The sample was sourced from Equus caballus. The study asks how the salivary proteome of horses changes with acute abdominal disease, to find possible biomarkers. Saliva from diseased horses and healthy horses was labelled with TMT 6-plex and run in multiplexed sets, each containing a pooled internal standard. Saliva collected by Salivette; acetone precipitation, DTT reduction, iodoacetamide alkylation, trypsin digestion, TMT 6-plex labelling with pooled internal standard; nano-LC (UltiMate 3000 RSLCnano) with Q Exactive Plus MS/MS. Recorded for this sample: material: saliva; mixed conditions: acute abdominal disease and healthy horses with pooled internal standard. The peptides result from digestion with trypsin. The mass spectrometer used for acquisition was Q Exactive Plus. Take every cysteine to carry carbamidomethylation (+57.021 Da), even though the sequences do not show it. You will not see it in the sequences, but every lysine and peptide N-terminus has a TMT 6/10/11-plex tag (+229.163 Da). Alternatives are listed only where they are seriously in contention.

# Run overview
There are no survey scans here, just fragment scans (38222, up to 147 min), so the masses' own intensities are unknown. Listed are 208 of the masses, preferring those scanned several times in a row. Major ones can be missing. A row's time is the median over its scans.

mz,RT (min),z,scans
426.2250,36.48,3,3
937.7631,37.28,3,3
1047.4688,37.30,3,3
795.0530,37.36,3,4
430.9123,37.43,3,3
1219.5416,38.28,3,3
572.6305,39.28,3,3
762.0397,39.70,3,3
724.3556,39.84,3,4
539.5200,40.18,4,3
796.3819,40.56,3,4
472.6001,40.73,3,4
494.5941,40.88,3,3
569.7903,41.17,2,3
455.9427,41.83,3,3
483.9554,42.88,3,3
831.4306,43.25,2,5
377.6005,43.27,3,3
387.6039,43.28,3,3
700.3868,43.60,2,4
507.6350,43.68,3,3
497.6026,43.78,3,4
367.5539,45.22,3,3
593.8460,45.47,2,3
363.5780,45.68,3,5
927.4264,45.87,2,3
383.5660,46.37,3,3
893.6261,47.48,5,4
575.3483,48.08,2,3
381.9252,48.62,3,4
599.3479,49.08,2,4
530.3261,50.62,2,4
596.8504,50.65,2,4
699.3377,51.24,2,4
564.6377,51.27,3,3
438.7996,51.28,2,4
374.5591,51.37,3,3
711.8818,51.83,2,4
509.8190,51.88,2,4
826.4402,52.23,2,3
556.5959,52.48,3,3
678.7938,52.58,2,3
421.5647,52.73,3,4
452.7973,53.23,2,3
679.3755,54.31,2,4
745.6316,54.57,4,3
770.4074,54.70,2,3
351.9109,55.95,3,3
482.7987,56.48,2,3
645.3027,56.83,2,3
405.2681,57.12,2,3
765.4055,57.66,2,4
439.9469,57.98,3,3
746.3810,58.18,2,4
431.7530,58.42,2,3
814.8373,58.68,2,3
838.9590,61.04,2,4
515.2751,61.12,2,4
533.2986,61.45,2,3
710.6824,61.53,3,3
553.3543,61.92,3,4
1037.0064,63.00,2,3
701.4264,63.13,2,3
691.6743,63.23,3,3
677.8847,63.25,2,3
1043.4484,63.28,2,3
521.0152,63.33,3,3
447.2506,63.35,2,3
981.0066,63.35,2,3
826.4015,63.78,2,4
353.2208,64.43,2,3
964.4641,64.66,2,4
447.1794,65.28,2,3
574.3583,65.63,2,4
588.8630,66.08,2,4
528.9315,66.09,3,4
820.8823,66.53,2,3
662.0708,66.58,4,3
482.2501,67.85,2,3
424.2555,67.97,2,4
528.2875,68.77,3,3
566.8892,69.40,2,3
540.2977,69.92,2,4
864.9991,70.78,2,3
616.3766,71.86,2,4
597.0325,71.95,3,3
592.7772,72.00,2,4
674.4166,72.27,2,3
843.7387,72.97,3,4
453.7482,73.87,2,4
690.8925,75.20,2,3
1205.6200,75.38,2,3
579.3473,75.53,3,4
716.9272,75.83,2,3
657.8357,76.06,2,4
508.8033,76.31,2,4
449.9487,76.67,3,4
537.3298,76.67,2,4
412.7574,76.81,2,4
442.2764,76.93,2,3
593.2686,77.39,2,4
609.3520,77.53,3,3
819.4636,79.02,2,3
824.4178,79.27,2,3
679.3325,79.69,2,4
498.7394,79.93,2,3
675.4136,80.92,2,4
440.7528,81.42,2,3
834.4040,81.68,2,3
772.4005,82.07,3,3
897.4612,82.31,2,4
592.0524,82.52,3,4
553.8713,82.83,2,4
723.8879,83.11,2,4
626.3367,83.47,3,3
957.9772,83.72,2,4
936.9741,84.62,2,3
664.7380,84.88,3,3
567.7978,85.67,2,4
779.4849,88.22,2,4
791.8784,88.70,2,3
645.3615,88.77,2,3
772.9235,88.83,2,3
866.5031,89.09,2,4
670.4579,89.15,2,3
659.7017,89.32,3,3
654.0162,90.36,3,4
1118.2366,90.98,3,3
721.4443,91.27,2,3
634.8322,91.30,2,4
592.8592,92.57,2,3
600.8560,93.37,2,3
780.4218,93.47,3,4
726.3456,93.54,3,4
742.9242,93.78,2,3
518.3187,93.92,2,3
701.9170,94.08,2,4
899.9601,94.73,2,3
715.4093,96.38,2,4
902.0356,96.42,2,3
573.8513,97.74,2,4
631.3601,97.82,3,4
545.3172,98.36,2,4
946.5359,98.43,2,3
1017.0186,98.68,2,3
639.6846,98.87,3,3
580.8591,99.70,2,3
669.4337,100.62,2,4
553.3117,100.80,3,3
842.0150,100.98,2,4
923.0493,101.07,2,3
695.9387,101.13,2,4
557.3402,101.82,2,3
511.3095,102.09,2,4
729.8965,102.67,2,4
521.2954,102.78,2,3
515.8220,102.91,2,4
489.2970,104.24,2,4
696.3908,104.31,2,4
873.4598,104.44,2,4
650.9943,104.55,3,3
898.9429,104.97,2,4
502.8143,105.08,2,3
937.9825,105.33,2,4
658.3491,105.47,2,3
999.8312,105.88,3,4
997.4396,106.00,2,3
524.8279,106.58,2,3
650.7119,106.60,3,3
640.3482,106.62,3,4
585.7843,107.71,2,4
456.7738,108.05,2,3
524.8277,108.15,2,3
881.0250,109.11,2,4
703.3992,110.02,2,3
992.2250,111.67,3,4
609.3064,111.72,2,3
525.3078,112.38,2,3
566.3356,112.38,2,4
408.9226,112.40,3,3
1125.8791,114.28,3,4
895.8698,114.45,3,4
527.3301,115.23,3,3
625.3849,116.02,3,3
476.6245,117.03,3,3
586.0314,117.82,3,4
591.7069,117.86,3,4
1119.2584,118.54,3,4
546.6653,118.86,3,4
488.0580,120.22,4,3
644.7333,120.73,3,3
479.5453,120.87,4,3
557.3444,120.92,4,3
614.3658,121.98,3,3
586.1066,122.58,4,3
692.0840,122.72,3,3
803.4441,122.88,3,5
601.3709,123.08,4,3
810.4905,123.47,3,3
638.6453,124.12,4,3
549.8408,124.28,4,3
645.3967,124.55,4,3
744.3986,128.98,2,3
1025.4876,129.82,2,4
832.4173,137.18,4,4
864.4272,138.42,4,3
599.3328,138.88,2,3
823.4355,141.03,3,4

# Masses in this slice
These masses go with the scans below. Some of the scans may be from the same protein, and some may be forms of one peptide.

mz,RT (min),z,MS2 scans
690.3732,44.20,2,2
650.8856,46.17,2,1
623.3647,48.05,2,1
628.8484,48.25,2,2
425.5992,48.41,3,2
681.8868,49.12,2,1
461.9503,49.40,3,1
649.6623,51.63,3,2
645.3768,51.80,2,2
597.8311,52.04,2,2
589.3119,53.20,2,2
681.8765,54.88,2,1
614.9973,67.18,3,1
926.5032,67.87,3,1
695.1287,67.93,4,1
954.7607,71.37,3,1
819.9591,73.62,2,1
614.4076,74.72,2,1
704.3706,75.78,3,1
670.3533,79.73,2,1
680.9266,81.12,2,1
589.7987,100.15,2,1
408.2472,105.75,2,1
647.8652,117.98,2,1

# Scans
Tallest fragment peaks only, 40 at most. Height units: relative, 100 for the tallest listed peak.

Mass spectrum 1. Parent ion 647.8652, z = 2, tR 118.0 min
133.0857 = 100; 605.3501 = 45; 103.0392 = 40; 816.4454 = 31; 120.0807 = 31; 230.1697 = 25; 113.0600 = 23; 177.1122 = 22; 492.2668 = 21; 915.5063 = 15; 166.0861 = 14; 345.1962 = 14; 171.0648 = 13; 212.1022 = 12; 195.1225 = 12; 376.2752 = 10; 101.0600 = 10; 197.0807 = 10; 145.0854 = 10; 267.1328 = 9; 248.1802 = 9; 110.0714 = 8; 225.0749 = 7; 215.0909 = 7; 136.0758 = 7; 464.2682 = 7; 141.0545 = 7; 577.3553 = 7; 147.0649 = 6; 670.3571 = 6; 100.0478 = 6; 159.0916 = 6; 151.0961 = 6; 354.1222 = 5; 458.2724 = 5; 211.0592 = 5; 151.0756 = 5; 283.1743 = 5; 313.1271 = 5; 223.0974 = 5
Explained peaks: y1 166.0861; y2 267.1328; b1 345.1962; b2 492.2668; b3 605.3501; b5 816.4454; b6 915.5063; a2 464.2682; a3 577.3553; F immonium 120.0807; tag ion 230.1697
Possible peptides:
  DFLPNVITF, probability 99%
Protein: Ig mu chain C region (IGHM, A0A3Q2H908)

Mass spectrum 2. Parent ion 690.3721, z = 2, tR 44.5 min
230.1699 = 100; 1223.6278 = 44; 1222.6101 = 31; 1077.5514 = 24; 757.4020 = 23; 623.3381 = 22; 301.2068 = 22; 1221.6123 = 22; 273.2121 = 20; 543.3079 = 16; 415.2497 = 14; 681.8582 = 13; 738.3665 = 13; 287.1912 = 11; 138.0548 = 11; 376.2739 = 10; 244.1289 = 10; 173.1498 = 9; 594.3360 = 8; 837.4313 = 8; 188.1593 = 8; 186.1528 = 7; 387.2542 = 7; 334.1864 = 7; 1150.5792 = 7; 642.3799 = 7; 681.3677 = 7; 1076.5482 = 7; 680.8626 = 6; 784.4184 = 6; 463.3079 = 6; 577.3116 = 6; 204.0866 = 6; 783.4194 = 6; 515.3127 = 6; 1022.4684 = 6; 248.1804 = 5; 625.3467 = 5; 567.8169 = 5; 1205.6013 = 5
Explained peaks: y1 376.2739; y2 463.3079; y3 623.3381; y4 738.3665; y5 837.4313; b1 287.1912; b2 415.2497; b3 543.3079; b4 642.3799; b5 757.4020; b4-NH3 625.3467; a2 387.2542; a3 515.3127; precursor-H2O(2+) 681.3677; precursor-NH3(2+) 681.8582; tag ion 230.1699
Possible peptides:
  GQQVDCSK, probability 99%
Protein: Serine peptidase inhibitor Kazal type 9 (SPINK9, A0A3Q2GVS1)

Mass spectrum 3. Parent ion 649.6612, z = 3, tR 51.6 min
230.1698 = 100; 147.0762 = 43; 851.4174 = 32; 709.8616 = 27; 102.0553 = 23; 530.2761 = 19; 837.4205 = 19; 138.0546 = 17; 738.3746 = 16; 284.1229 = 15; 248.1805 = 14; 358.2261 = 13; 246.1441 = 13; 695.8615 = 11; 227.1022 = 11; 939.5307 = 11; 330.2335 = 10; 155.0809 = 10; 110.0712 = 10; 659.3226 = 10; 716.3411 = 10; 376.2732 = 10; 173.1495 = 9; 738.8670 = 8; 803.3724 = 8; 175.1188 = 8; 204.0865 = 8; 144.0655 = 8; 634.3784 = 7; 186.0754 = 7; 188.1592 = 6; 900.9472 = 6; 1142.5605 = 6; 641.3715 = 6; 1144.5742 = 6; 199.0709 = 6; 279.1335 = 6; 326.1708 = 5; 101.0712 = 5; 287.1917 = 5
Explained peaks: y1 147.0762; y2 246.1441; b1 287.1917; b3 530.2761; b4 659.3226; b5 716.3411; b6 803.3724; b9(2+) 709.8616; b10(2+) 738.3746; b12(2+) 851.4174; b13(2+) 900.9472; int. GPE 284.1229; int. PEV 326.1708; Q immonium 101.0712; E immonium 102.0553; tag ion 230.1698
Possible peptides:
  GNEEGSEEKGPEVQ, probability 99%
Protein: Palmitoyltransferase (SFN, F7CIM1)

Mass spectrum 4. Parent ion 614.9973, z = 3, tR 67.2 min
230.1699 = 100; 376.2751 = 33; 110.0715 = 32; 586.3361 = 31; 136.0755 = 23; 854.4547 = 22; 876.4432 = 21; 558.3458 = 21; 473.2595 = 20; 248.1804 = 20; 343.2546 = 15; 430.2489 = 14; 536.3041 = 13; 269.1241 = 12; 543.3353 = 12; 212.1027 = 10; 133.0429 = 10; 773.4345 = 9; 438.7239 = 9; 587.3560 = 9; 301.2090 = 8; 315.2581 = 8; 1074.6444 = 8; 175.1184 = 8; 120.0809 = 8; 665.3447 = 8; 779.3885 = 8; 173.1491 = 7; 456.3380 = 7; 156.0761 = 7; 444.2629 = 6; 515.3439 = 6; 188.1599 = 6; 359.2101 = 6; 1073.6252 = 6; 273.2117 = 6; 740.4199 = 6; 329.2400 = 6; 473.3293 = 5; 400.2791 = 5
Explained peaks: y1 376.2751; y2 536.3041; y3 665.3447; y4 779.3885; y5 876.4432; y5(2+) 438.7239; b1 359.2101; b2 473.2595; b3 586.3361; b5 740.4199; b6 854.4547; a3 558.3458; int. PGN 269.1241; C(cam) immonium 133.0429; tag ion 230.1699
Possible peptides:
  ENIPGNLPNECK, probability 99%
Protein: Beta-microseminoprotein (MSMB, F7A7E0)

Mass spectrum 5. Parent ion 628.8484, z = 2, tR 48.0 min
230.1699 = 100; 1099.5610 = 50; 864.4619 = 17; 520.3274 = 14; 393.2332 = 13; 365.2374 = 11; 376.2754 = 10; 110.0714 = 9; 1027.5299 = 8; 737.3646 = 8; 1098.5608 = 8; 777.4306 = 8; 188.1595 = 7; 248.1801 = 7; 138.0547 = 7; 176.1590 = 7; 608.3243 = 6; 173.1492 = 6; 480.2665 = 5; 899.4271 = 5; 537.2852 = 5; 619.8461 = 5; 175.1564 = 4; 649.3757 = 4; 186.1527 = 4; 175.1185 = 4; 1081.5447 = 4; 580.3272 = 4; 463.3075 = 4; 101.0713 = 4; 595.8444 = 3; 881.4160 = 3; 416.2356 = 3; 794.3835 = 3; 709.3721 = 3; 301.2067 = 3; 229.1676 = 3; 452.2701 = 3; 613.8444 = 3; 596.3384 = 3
Explained peaks: y1 376.2754; y2 463.3075; y3 520.3274; y4 649.3757; y6 777.4306; y7 864.4619; b1 393.2332; b2 480.2665; b3 537.2852; b4 608.3243; b5 737.3646; b6 794.3835; b7 881.4160; a1 365.2374; a2 452.2701; a4 580.3272; a5 709.3721; precursor-H2O(2+) 619.8461; tag ion 230.1699
Possible peptides:
  YSGAEGSK, probability 99%
Protein: S100 calcium binding protein P (S100P, F6Z563)

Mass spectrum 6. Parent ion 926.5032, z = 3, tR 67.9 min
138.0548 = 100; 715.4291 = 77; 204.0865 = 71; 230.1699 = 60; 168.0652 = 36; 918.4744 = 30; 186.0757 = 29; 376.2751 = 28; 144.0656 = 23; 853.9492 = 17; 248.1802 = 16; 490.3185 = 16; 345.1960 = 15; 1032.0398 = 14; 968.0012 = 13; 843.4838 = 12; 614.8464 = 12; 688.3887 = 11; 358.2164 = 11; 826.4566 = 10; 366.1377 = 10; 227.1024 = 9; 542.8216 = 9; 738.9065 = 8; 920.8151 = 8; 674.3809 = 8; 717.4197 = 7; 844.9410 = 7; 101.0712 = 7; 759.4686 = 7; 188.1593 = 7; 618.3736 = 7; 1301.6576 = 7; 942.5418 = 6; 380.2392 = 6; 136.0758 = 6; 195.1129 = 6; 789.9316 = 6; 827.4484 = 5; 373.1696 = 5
Explained peaks: y1 376.2751; y2 490.3185; y3 618.3736; y4 715.4291; y4(2+) 358.2164; y5 843.4838; y6 942.5418; b1 345.1960; b3 759.4686; b3(2+) 380.2392; b6(2+) 542.8216; b8(2+) 614.8464; b9(2+) 688.3887; b10(2+) 738.9065; b12(2+) 853.9492; b13(2+) 918.4744; b14(2+) 968.0012; b15(2+) 1032.0398; y5-NH3 826.4566; b12-H2O(2+) 844.9410; precursor-NH3(3+) 920.8151; int. VESG 373.1696; Q immonium 101.0712; tag ion 230.1699
Possible peptides:
  DGKPVESGFTTEEVQPQNK, probability 99%
Protein: Ig mu chain C region (IGHM, A0A3Q2H908)

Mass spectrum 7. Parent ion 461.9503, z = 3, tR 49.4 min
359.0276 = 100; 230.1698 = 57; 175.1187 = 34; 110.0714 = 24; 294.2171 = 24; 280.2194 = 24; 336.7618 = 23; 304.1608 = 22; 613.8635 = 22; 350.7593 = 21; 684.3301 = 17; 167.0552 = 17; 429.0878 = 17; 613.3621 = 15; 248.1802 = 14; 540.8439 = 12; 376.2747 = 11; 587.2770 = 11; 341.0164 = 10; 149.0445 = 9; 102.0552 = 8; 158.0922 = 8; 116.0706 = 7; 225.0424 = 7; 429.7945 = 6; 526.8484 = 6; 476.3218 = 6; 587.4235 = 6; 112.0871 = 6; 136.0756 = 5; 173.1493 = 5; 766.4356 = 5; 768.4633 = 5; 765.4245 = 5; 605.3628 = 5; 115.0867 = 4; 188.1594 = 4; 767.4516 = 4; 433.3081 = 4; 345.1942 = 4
Explained peaks: y1 175.1187; y2 304.1608; y5 587.2770; y6 684.3301; b1 587.4235; b1(2+) 294.2171; b2(2+) 350.7593; b5(2+) 476.3218; b6(2+) 540.8439; b7(2+) 605.3628; y1-NH3 158.0922; E immonium 102.0552; R-NH3 immonium 112.0871; tag ion 230.1698
Possible peptides:
  KLPPGEER, probability 99%
Protein: Serine peptidase inhibitor Kazal type 9 (SPINK9, A0A3Q2GVS1)

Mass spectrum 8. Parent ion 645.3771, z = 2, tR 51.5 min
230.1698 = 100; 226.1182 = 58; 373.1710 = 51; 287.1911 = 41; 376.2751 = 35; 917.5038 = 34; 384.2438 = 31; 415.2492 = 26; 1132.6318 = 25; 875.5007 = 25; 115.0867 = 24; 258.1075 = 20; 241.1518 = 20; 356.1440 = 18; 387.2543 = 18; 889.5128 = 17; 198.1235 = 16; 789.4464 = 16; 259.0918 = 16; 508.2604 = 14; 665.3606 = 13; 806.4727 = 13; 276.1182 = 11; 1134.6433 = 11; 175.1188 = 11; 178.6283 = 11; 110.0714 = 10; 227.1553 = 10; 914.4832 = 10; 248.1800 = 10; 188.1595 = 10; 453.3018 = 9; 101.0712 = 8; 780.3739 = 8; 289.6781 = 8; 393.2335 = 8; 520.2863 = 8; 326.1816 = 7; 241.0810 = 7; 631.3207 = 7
Explained peaks: y1 376.2751; y4 665.3606; y6 875.5007; b1 287.1911; b2 415.2492; b7 914.4832; a2 387.2543; Q immonium 101.0712; tag ion 230.1698
Possible peptides:
  GQPLSSDK, probability 95%
Protein: Ig mu chain C region (IGHM, A0A3Q2H908)

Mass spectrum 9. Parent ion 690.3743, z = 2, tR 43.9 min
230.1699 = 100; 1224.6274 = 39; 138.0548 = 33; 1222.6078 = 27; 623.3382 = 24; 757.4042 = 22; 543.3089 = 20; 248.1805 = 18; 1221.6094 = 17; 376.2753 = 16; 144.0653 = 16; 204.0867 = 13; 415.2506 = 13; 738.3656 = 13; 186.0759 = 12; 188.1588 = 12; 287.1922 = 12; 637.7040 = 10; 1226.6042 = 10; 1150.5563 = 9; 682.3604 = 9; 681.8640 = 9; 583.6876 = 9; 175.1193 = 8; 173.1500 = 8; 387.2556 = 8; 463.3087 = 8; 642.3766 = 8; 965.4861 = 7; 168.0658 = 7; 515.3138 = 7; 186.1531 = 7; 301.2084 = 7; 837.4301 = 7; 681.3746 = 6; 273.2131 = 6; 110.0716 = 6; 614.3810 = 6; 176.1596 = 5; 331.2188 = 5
Same precursor as scan 2. The peaks in common include scan 2's b3, b4, b5, y1, y2, y3, y4 and y5.
Explained peaks: y1 376.2753; y2 463.3087; y3 623.3382; y4 738.3656; y5 837.4301; y6 965.4861; b1 287.1922; b2 415.2506; b3 543.3089; b4 642.3766; b5 757.4042; a2 387.2556; a3 515.3138; a4 614.3810; precursor-NH3(2+) 681.8640; tag ion 230.1699; precursor-NH3(2+) isotope 682.3604
Possible peptides:
  GQQVDCSK, probability 99%
Protein: Serine peptidase inhibitor Kazal type 9 (SPINK9, A0A3Q2GVS1)

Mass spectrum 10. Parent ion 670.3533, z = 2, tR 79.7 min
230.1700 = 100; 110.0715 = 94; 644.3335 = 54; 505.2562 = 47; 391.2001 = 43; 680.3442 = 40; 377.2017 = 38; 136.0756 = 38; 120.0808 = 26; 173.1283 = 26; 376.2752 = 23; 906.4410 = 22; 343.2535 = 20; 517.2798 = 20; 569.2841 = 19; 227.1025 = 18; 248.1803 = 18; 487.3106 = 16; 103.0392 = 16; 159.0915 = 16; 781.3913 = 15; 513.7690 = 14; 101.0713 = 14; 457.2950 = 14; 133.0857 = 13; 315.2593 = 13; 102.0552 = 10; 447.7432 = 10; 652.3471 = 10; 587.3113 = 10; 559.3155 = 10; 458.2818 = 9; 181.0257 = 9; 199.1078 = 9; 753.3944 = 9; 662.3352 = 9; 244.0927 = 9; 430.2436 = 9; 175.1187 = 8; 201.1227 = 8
Explained peaks: y5 559.3155; y7 753.3944; y7(2+) 377.2017; b3 587.3113; b4 644.3335; b5 781.3913; b5(2+) 391.2001; b6(2+) 447.7432; b7(2+) 505.2562; b8(2+) 569.2841; int. DQ 244.0927; Q immonium 101.0713; H immonium 110.0715; W immonium 159.0915; tag ion 230.1700
Possible peptides:
  GNWGHLDQLA, probability 95%
Protein: Carboxylic ester hydrolase (LOC100050685, A0A9L0SFT5)

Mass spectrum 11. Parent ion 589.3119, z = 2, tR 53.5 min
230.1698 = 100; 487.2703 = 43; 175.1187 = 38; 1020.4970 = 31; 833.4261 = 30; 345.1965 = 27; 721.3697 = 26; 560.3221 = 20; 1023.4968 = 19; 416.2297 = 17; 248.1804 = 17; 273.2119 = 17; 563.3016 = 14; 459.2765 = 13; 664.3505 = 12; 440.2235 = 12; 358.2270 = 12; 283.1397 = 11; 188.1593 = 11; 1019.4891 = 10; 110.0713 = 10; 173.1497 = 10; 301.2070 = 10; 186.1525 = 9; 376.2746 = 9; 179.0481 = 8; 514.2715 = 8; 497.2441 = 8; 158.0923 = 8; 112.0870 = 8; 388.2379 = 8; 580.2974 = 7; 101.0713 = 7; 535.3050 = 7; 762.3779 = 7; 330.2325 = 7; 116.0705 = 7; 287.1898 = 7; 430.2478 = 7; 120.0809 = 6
Explained peaks: y1 175.1187; y5 514.2715; y8 833.4261; b1 345.1965; b2 416.2297; b3 563.3016; b4 664.3505; b5 721.3697; y1-NH3 158.0923; y4-NH3 440.2235; y5-NH3 497.2441; a2 388.2379; a3 535.3050; int. PGQ 283.1397; Q immonium 101.0713; R-NH3 immonium 112.0870; F immonium 120.0809; tag ion 230.1698
Possible peptides:
  DAFTGPGQR, probability 99%
Protein: Ig mu chain C region (IGHM, A0A3Q2H908)

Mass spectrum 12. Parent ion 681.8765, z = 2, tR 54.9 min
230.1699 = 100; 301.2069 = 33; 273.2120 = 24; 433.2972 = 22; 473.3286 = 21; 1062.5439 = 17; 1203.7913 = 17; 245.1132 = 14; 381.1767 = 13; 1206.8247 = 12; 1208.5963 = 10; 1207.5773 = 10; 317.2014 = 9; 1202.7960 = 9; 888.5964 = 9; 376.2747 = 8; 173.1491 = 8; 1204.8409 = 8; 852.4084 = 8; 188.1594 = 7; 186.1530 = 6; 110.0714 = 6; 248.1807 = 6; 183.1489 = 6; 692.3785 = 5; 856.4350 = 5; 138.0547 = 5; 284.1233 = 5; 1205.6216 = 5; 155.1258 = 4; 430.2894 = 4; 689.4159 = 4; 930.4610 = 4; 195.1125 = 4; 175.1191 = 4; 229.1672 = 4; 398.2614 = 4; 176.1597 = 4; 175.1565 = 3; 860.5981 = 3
Explained peaks: y1 376.2747; y2 433.2972; y5 692.3785; y6 852.4084; y8 1062.5439; b1 301.2069; b2 398.2614; b7 930.4610; a1 273.2120; tag ion 230.1699
Possible peptides:
  APICGSDGK, probability 99%
Protein: Serine peptidase inhibitor Kazal type 9 (SPINK9, A0A3Q2GVS1)

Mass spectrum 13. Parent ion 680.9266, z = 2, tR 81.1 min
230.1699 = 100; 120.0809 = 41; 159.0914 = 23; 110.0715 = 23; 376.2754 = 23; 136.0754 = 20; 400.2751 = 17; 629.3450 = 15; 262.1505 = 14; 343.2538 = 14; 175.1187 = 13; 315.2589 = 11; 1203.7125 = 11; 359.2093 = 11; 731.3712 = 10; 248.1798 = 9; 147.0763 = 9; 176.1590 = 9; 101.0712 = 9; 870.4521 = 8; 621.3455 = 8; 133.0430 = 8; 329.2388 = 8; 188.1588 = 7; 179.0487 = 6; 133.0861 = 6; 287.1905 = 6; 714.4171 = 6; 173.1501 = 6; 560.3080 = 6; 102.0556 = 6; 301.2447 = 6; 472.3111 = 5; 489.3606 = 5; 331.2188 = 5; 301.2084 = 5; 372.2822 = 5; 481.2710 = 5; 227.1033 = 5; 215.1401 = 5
Explained peaks: y1 376.2754; y2 489.3606; b1 359.2093; b4 714.4171; a1 331.2188; E immonium 102.0556; tag ion 230.1699
Possible peptides:
  ELLEASLK, probability 65%
  another sequence or form, probability 35%
Protein: Carboxylic ester hydrolase (LOC100050685, A0A9L0SFT5), if the peptide is right

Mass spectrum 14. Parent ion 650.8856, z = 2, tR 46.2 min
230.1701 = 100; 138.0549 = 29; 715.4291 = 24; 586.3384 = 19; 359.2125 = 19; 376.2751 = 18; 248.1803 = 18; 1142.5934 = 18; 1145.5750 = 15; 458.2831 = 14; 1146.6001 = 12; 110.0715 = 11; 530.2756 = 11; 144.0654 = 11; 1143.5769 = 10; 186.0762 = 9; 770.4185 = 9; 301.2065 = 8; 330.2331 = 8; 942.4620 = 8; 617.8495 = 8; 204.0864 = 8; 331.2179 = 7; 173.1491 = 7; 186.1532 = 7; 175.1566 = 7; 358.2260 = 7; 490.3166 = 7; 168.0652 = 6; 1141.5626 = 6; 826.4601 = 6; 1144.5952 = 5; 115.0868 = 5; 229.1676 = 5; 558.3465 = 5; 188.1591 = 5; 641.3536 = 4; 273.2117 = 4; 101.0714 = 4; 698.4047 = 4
Against scan 6, the neutral mass is about 1476.73 Da lighter. Recurring here: scan 6's y1, y2 and y4.
Explained peaks: y1 376.2751; y2 490.3166; y4 715.4291; b1 359.2125; b2 458.2831; b3 586.3384; y4-NH3 698.4047; y5-NH3 826.4601; a1 331.2179; a3 558.3465; Q immonium 101.0714; tag ion 230.1701
Possible peptides:
  EVQPQNK, probability 98%
Protein: Ig mu chain C region (IGHM, A0A3Q2H908)

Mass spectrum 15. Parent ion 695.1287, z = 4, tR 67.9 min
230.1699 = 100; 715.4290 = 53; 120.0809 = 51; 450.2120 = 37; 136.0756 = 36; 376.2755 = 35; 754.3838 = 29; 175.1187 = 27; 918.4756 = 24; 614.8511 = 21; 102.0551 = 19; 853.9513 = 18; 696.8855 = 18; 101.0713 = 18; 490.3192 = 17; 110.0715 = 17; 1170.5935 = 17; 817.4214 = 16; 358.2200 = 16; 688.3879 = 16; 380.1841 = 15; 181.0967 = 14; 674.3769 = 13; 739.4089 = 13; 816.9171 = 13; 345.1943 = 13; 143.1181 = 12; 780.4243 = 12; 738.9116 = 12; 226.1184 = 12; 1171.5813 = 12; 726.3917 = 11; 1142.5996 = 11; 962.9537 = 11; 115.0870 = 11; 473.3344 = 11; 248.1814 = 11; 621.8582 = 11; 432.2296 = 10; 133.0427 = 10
Same neutral mass as scan 6, at another charge and at about the same time. Shared peaks include that scan's b9(2+), b10(2+), b12(2+), b13(2+), y1, y2, y4 and y4(2+).
Explained peaks: y1 376.2755; y2 490.3192; y4 715.4290; y4(2+) 358.2200; b1 345.1943; b8(2+) 614.8511; b9(2+) 688.3879; b10(2+) 738.9116; b12(2+) 853.9513; b13(2+) 918.4756; b11-H2O(2+) 780.4243; Q immonium 101.0713; E immonium 102.0551; F immonium 120.0809; tag ion 230.1699; b10(2+) isotope 739.4089
Possible peptides:
  DGKPVESGFTTEEVQPQNK, probability 99%
Protein: Ig mu chain C region (IGHM, A0A3Q2H908)

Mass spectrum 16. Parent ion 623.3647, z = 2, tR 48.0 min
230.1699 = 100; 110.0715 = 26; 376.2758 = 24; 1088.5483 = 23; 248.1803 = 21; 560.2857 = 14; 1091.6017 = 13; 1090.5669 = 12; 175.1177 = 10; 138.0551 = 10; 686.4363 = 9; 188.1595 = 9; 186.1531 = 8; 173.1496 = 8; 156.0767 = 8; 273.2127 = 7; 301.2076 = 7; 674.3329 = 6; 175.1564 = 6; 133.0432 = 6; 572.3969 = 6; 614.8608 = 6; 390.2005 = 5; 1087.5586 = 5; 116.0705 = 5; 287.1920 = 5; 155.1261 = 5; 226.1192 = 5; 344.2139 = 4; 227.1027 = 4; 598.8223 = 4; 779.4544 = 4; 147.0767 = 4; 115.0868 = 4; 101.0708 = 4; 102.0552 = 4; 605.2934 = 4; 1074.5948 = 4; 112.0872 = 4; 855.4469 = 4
Explained peaks: y1 376.2758; y3 572.3969; y4 686.4363; b1 287.1920; b2 344.2139; b4 560.2857; b5 674.3329; tag ion 230.1699
Possible peptides:
  GGTDNPVK, probability 99%
Protein: Carboxylic ester hydrolase (LOC100050685, A0A9L0SFT5)

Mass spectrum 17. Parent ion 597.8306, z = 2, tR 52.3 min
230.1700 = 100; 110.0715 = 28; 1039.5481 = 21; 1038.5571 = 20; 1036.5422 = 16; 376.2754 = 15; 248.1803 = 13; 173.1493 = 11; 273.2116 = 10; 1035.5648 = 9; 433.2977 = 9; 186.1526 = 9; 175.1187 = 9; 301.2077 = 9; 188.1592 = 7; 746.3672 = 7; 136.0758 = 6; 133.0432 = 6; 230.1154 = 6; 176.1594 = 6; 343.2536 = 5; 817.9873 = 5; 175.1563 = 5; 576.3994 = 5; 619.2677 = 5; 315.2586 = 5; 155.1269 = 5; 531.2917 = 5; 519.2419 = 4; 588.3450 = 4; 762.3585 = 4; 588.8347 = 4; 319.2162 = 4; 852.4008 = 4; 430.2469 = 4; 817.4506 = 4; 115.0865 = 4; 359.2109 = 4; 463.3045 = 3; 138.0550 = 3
Explained peaks: y1 376.2754; y2 433.2977; y6 852.4008; b1 343.2536; b5 762.3585; y3-NH3 531.2917; a1 315.2586; precursor-H2O(2+) 588.8347; C(cam) immonium 133.0432; tag ion 230.1700
Possible peptides:
  ICGSDGK, probability 45%
  another sequence or form, probability 55%
Protein: Serine peptidase inhibitor Kazal type 9 (SPINK9, A0A3Q2GVS1), if the peptide is right

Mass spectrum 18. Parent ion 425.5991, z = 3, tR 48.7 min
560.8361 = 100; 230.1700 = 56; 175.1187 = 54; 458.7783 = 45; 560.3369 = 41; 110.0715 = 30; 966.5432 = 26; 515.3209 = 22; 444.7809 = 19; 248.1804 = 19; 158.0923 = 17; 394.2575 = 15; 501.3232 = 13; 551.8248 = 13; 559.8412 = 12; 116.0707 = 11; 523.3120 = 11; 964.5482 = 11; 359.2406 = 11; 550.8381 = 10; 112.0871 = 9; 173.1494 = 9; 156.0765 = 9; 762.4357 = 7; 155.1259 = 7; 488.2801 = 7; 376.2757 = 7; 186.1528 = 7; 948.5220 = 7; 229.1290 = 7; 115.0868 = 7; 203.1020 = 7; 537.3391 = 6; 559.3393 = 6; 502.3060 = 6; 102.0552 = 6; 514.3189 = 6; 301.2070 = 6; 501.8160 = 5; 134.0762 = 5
Explained peaks: y1 175.1187; y3 359.2406; y4 488.2801; b1 301.2070; b3(2+) 394.2575; b4(2+) 458.7783; b5(2+) 515.3209; b6(2+) 550.8381; y1-NH3 158.0923; y2-NH3 229.1290; E immonium 102.0552; R-NH3 immonium 112.0871; tag ion 230.1700
Possible peptides:
  AKEELAR, probability 98%

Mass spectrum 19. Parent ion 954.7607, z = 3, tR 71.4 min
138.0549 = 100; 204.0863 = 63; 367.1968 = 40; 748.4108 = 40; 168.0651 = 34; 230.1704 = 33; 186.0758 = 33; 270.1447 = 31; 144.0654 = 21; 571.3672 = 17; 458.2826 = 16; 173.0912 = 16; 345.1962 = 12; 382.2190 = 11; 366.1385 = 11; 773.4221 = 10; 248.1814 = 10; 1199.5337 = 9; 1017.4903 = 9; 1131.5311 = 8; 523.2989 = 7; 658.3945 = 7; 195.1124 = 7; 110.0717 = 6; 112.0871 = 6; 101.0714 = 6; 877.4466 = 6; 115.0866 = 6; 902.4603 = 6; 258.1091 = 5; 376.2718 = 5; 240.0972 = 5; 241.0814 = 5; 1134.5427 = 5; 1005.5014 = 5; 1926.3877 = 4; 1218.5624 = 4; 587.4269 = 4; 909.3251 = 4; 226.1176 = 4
Explained peaks: none made
Possible peptides: no confident match

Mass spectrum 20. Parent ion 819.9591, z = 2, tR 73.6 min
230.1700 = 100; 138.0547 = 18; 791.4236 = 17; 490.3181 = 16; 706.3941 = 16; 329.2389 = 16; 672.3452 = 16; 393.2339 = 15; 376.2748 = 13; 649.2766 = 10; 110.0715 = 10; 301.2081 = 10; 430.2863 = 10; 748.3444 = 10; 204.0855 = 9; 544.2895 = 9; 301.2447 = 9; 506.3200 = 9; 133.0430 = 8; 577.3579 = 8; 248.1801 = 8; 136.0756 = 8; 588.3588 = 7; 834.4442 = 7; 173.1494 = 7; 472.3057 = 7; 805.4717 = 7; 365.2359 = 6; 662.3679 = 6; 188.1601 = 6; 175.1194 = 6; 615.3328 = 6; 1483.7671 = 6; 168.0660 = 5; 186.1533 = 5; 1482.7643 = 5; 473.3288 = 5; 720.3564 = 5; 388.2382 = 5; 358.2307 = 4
Explained peaks: y1 376.2748; y2 490.3181; y4 662.3679; y6 834.4442; b1 393.2339; b2 506.3200; b3 577.3579; b4 706.3941; b5 805.4717; y2-H2O 472.3057; y10-NH3(2+) 615.3328; a1 365.2359; Y immonium 136.0756; tag ion 230.1700
Possible peptides:
  YLAEVATGDNK, probability 99%
Protein: Palmitoyltransferase (SFN, F7CIM1)

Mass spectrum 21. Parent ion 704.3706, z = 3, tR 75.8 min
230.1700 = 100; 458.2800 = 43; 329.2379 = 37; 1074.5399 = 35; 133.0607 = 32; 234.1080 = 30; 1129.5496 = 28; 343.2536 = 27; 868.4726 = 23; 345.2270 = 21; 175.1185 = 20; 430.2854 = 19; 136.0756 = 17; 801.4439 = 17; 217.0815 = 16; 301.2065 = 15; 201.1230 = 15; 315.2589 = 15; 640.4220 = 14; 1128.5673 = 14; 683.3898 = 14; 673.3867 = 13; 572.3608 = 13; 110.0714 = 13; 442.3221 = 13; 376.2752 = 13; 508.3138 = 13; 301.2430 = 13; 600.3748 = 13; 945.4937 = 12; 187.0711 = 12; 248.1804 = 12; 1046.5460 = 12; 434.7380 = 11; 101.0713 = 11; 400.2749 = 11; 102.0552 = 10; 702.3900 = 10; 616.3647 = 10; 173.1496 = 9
Explained peaks: y1 175.1185; y3 345.2270; y11 1129.5496; b1 329.2379; b2 458.2800; b4 683.3898; b6 868.4726; a1 301.2430; a2 430.2854; Q immonium 101.0713; E immonium 102.0552; tag ion 230.1700
Possible peptides:
  VEPQQGIPGDDTALN(+0.98)GIR with an M+1 precursor, probability 80%
  another sequence or form, probability 20%
Protein: Vitelline membrane outer layer protein 1 homolog (VMO1, A0A9L0SQR9), if the peptide is right

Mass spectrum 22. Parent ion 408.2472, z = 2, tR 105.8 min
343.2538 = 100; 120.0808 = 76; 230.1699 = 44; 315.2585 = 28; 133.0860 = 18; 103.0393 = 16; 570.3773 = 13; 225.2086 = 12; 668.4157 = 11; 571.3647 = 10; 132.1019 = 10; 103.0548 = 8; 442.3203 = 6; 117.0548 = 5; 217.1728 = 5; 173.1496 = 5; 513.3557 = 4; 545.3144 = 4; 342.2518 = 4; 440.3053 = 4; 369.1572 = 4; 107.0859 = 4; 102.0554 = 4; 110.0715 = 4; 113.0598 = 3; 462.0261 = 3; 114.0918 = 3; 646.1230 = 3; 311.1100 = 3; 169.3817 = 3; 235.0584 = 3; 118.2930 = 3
Explained peaks: none made
Possible peptides: no reliable match

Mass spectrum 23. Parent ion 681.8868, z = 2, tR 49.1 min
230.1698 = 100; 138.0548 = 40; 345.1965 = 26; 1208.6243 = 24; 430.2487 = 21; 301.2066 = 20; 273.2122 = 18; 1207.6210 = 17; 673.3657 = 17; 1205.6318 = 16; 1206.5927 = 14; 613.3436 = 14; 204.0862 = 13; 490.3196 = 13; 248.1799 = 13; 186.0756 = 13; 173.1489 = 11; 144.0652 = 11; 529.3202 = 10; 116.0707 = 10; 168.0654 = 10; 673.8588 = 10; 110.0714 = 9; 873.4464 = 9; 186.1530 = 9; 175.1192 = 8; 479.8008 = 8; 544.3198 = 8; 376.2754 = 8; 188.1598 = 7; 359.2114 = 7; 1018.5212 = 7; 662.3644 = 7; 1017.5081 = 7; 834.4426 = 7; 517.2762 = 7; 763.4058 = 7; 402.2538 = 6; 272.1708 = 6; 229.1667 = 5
Compared with scan 20, the neutral mass is about 276.14 Da lighter. The peaks in common include that scan's y1, y2, y4 and y6. Shifted by that mass: that scan's b3 to 301.2066 (b1 here), b4 to 430.2487 (b2 here), b5 to 529.3202 (b3 here).
Explained peaks: y1 376.2754; y2 490.3196; y4 662.3644; y5 763.4058; y6 834.4426; b1 301.2066; b2 430.2487; b3 529.3202; b7 873.4464; a1 273.2122; a2 402.2538; precursor-NH3(2+) 673.3657; tag ion 230.1698
Possible peptides:
  AEVATGDNK, probability 99%
Protein: Palmitoyltransferase (SFN, F7CIM1)

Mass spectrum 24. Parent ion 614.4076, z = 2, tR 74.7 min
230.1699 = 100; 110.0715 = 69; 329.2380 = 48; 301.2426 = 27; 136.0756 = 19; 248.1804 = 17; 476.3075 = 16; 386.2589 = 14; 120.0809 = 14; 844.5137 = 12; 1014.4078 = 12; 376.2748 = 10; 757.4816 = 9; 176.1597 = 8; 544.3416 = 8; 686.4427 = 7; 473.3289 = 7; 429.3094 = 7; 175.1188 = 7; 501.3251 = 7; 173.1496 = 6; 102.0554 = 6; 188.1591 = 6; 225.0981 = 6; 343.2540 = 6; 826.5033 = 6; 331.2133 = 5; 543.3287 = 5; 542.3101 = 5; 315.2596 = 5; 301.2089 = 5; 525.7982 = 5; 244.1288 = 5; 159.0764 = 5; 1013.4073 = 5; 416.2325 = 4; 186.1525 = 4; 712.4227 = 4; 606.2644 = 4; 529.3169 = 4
Explained peaks: y1 376.2748; y2 473.3289; b1 301.2089; b3 529.3169; a3 501.3251; E immonium 102.0554; tag ion 230.1699
Possible peptides:
  AVEIIPK, probability 25%
  VGRPGRK, probability 20%
  another sequence or form, probability 55%
Different peptides fit this precursor.
Protein: Gelsolin (GSN, Q28372), if the peptide is right

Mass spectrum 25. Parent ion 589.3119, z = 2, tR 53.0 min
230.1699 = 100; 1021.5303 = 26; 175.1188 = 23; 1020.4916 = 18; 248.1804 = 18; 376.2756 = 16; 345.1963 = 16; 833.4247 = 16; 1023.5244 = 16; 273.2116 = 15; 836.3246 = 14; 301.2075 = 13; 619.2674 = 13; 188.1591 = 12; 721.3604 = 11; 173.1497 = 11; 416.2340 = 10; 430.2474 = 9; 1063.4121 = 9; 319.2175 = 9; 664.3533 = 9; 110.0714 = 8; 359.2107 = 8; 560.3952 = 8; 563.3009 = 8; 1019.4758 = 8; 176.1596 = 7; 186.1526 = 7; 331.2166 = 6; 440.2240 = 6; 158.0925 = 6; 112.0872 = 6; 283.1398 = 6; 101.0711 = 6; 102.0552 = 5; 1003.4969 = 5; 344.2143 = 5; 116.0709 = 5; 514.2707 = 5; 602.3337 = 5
Same precursor as scan 11. Shared peaks include scan 11's b1, b2, b3, b4, b5, y1, y5 and y8.
Explained peaks: y1 175.1188; y5 514.2707; y8 833.4247; b1 345.1963; b2 416.2340; b3 563.3009; b4 664.3533; b5 721.3604; b8 1003.4969; y1-NH3 158.0925; y4-NH3 440.2240; int. PGQ 283.1398; Q immonium 101.0711; R-NH3 immonium 112.0872; tag ion 230.1699
Possible peptides:
  DAFTGPGQR, probability 99%
Protein: Ig mu chain C region (IGHM, A0A3Q2H908)

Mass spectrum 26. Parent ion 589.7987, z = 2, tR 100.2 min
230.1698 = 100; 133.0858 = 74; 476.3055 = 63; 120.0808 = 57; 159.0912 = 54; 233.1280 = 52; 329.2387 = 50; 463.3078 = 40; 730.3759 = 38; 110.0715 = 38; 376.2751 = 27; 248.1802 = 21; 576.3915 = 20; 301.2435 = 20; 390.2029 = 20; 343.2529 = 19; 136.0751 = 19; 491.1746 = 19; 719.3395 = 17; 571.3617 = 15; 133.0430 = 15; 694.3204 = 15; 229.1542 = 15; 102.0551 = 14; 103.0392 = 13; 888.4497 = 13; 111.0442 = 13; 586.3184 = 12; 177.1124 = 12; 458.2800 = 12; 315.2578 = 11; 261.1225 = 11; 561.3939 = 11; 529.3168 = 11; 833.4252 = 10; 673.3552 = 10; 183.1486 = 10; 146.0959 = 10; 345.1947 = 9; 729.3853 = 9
Explained peaks: b1 390.2029; b3 586.3184; b4 673.3552; b5 730.3759; C(cam) immonium 133.0430; W immonium 159.0912; tag ion 230.1698
Possible peptides:
  CPVSGWIM, probability 45%
  another sequence or form, probability 55%
Protein: Beta-microseminoprotein (MSMB, F7A7E0), if the peptide is right

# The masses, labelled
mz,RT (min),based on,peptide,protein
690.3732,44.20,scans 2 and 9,GQQVDCSK,SPINK9
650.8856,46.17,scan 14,EVQPQNK,IGHM
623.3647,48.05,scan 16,GGTDNPVK,Carboxylic ester hydrolase (A0A9L0SFT5)
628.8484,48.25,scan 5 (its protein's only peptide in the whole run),YSGAEGSK,S100P (rests on one peptide)
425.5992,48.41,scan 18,AKEELAR,-
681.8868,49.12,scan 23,AEVATGDNK,SFN
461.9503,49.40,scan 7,KLPPGEER,SPINK9
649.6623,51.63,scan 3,GNEEGSEEKGPEVQ,SFN
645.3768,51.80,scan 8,GQPLSSDK,IGHM
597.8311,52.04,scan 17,ICGSDGK (only a guess),"SPINK9, if the peptide is right"
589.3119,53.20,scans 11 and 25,DAFTGPGQR,IGHM
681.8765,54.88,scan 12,APICGSDGK,SPINK9
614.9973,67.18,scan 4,ENIPGNLPNECK,MSMB
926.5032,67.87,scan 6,DGKPVESGFTTEEVQPQNK,IGHM
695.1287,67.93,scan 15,DGKPVESGFTTEEVQPQNK,IGHM
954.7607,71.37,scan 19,no label,-
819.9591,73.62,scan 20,YLAEVATGDNK,SFN
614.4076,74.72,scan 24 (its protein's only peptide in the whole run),AVEIIPK (only a guess),"GSN, if the peptide is right (rests on one peptide)"
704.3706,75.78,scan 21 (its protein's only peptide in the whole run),VEPQQGIPGDDTALN(+0.98)GIR with an M+1 precursor (uncertain),"VMO1, if the peptide is right (rests on one peptide)"
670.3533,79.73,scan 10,GNWGHLDQLA,Carboxylic ester hydrolase (A0A9L0SFT5)
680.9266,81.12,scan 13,ELLEASLK (uncertain),"Carboxylic ester hydrolase (A0A9L0SFT5), if the peptide is right"
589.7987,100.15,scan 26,CPVSGWIM (only a guess),"MSMB, if the peptide is right"
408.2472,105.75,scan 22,no label,-
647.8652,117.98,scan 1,DFLPNVITF,IGHM

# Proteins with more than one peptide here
- Scans 1, 6, 8, 11, 14, 15 and 25: 5 peptides of Ig mu chain C region (IGHM, A0A3Q2H908). These scans cover residues 161-169, 247-255, 278-296 and 496-503 of its 601 residues.
- Scans 2, 7, 9 and 12: 3 peptides of Serine peptidase inhibitor Kazal type 9 (SPINK9, A0A3Q2GVS1). These scans cover residues 27-34, 37-44 and 51-59 of its 86 residues. Scan 17 may belong here too.
- Scans 3, 20 and 23: 3 peptides of Palmitoyltransferase (SFN, F7CIM1). These scans cover residues 307-320 and 368-378 of its 486 residues.
- Scans 10 and 16: 2 peptides of Carboxylic ester hydrolase (LOC100050685, A0A9L0SFT5). These scans cover residues 188-197 and 391-398 of its 550 residues. Scan 13 may belong here too.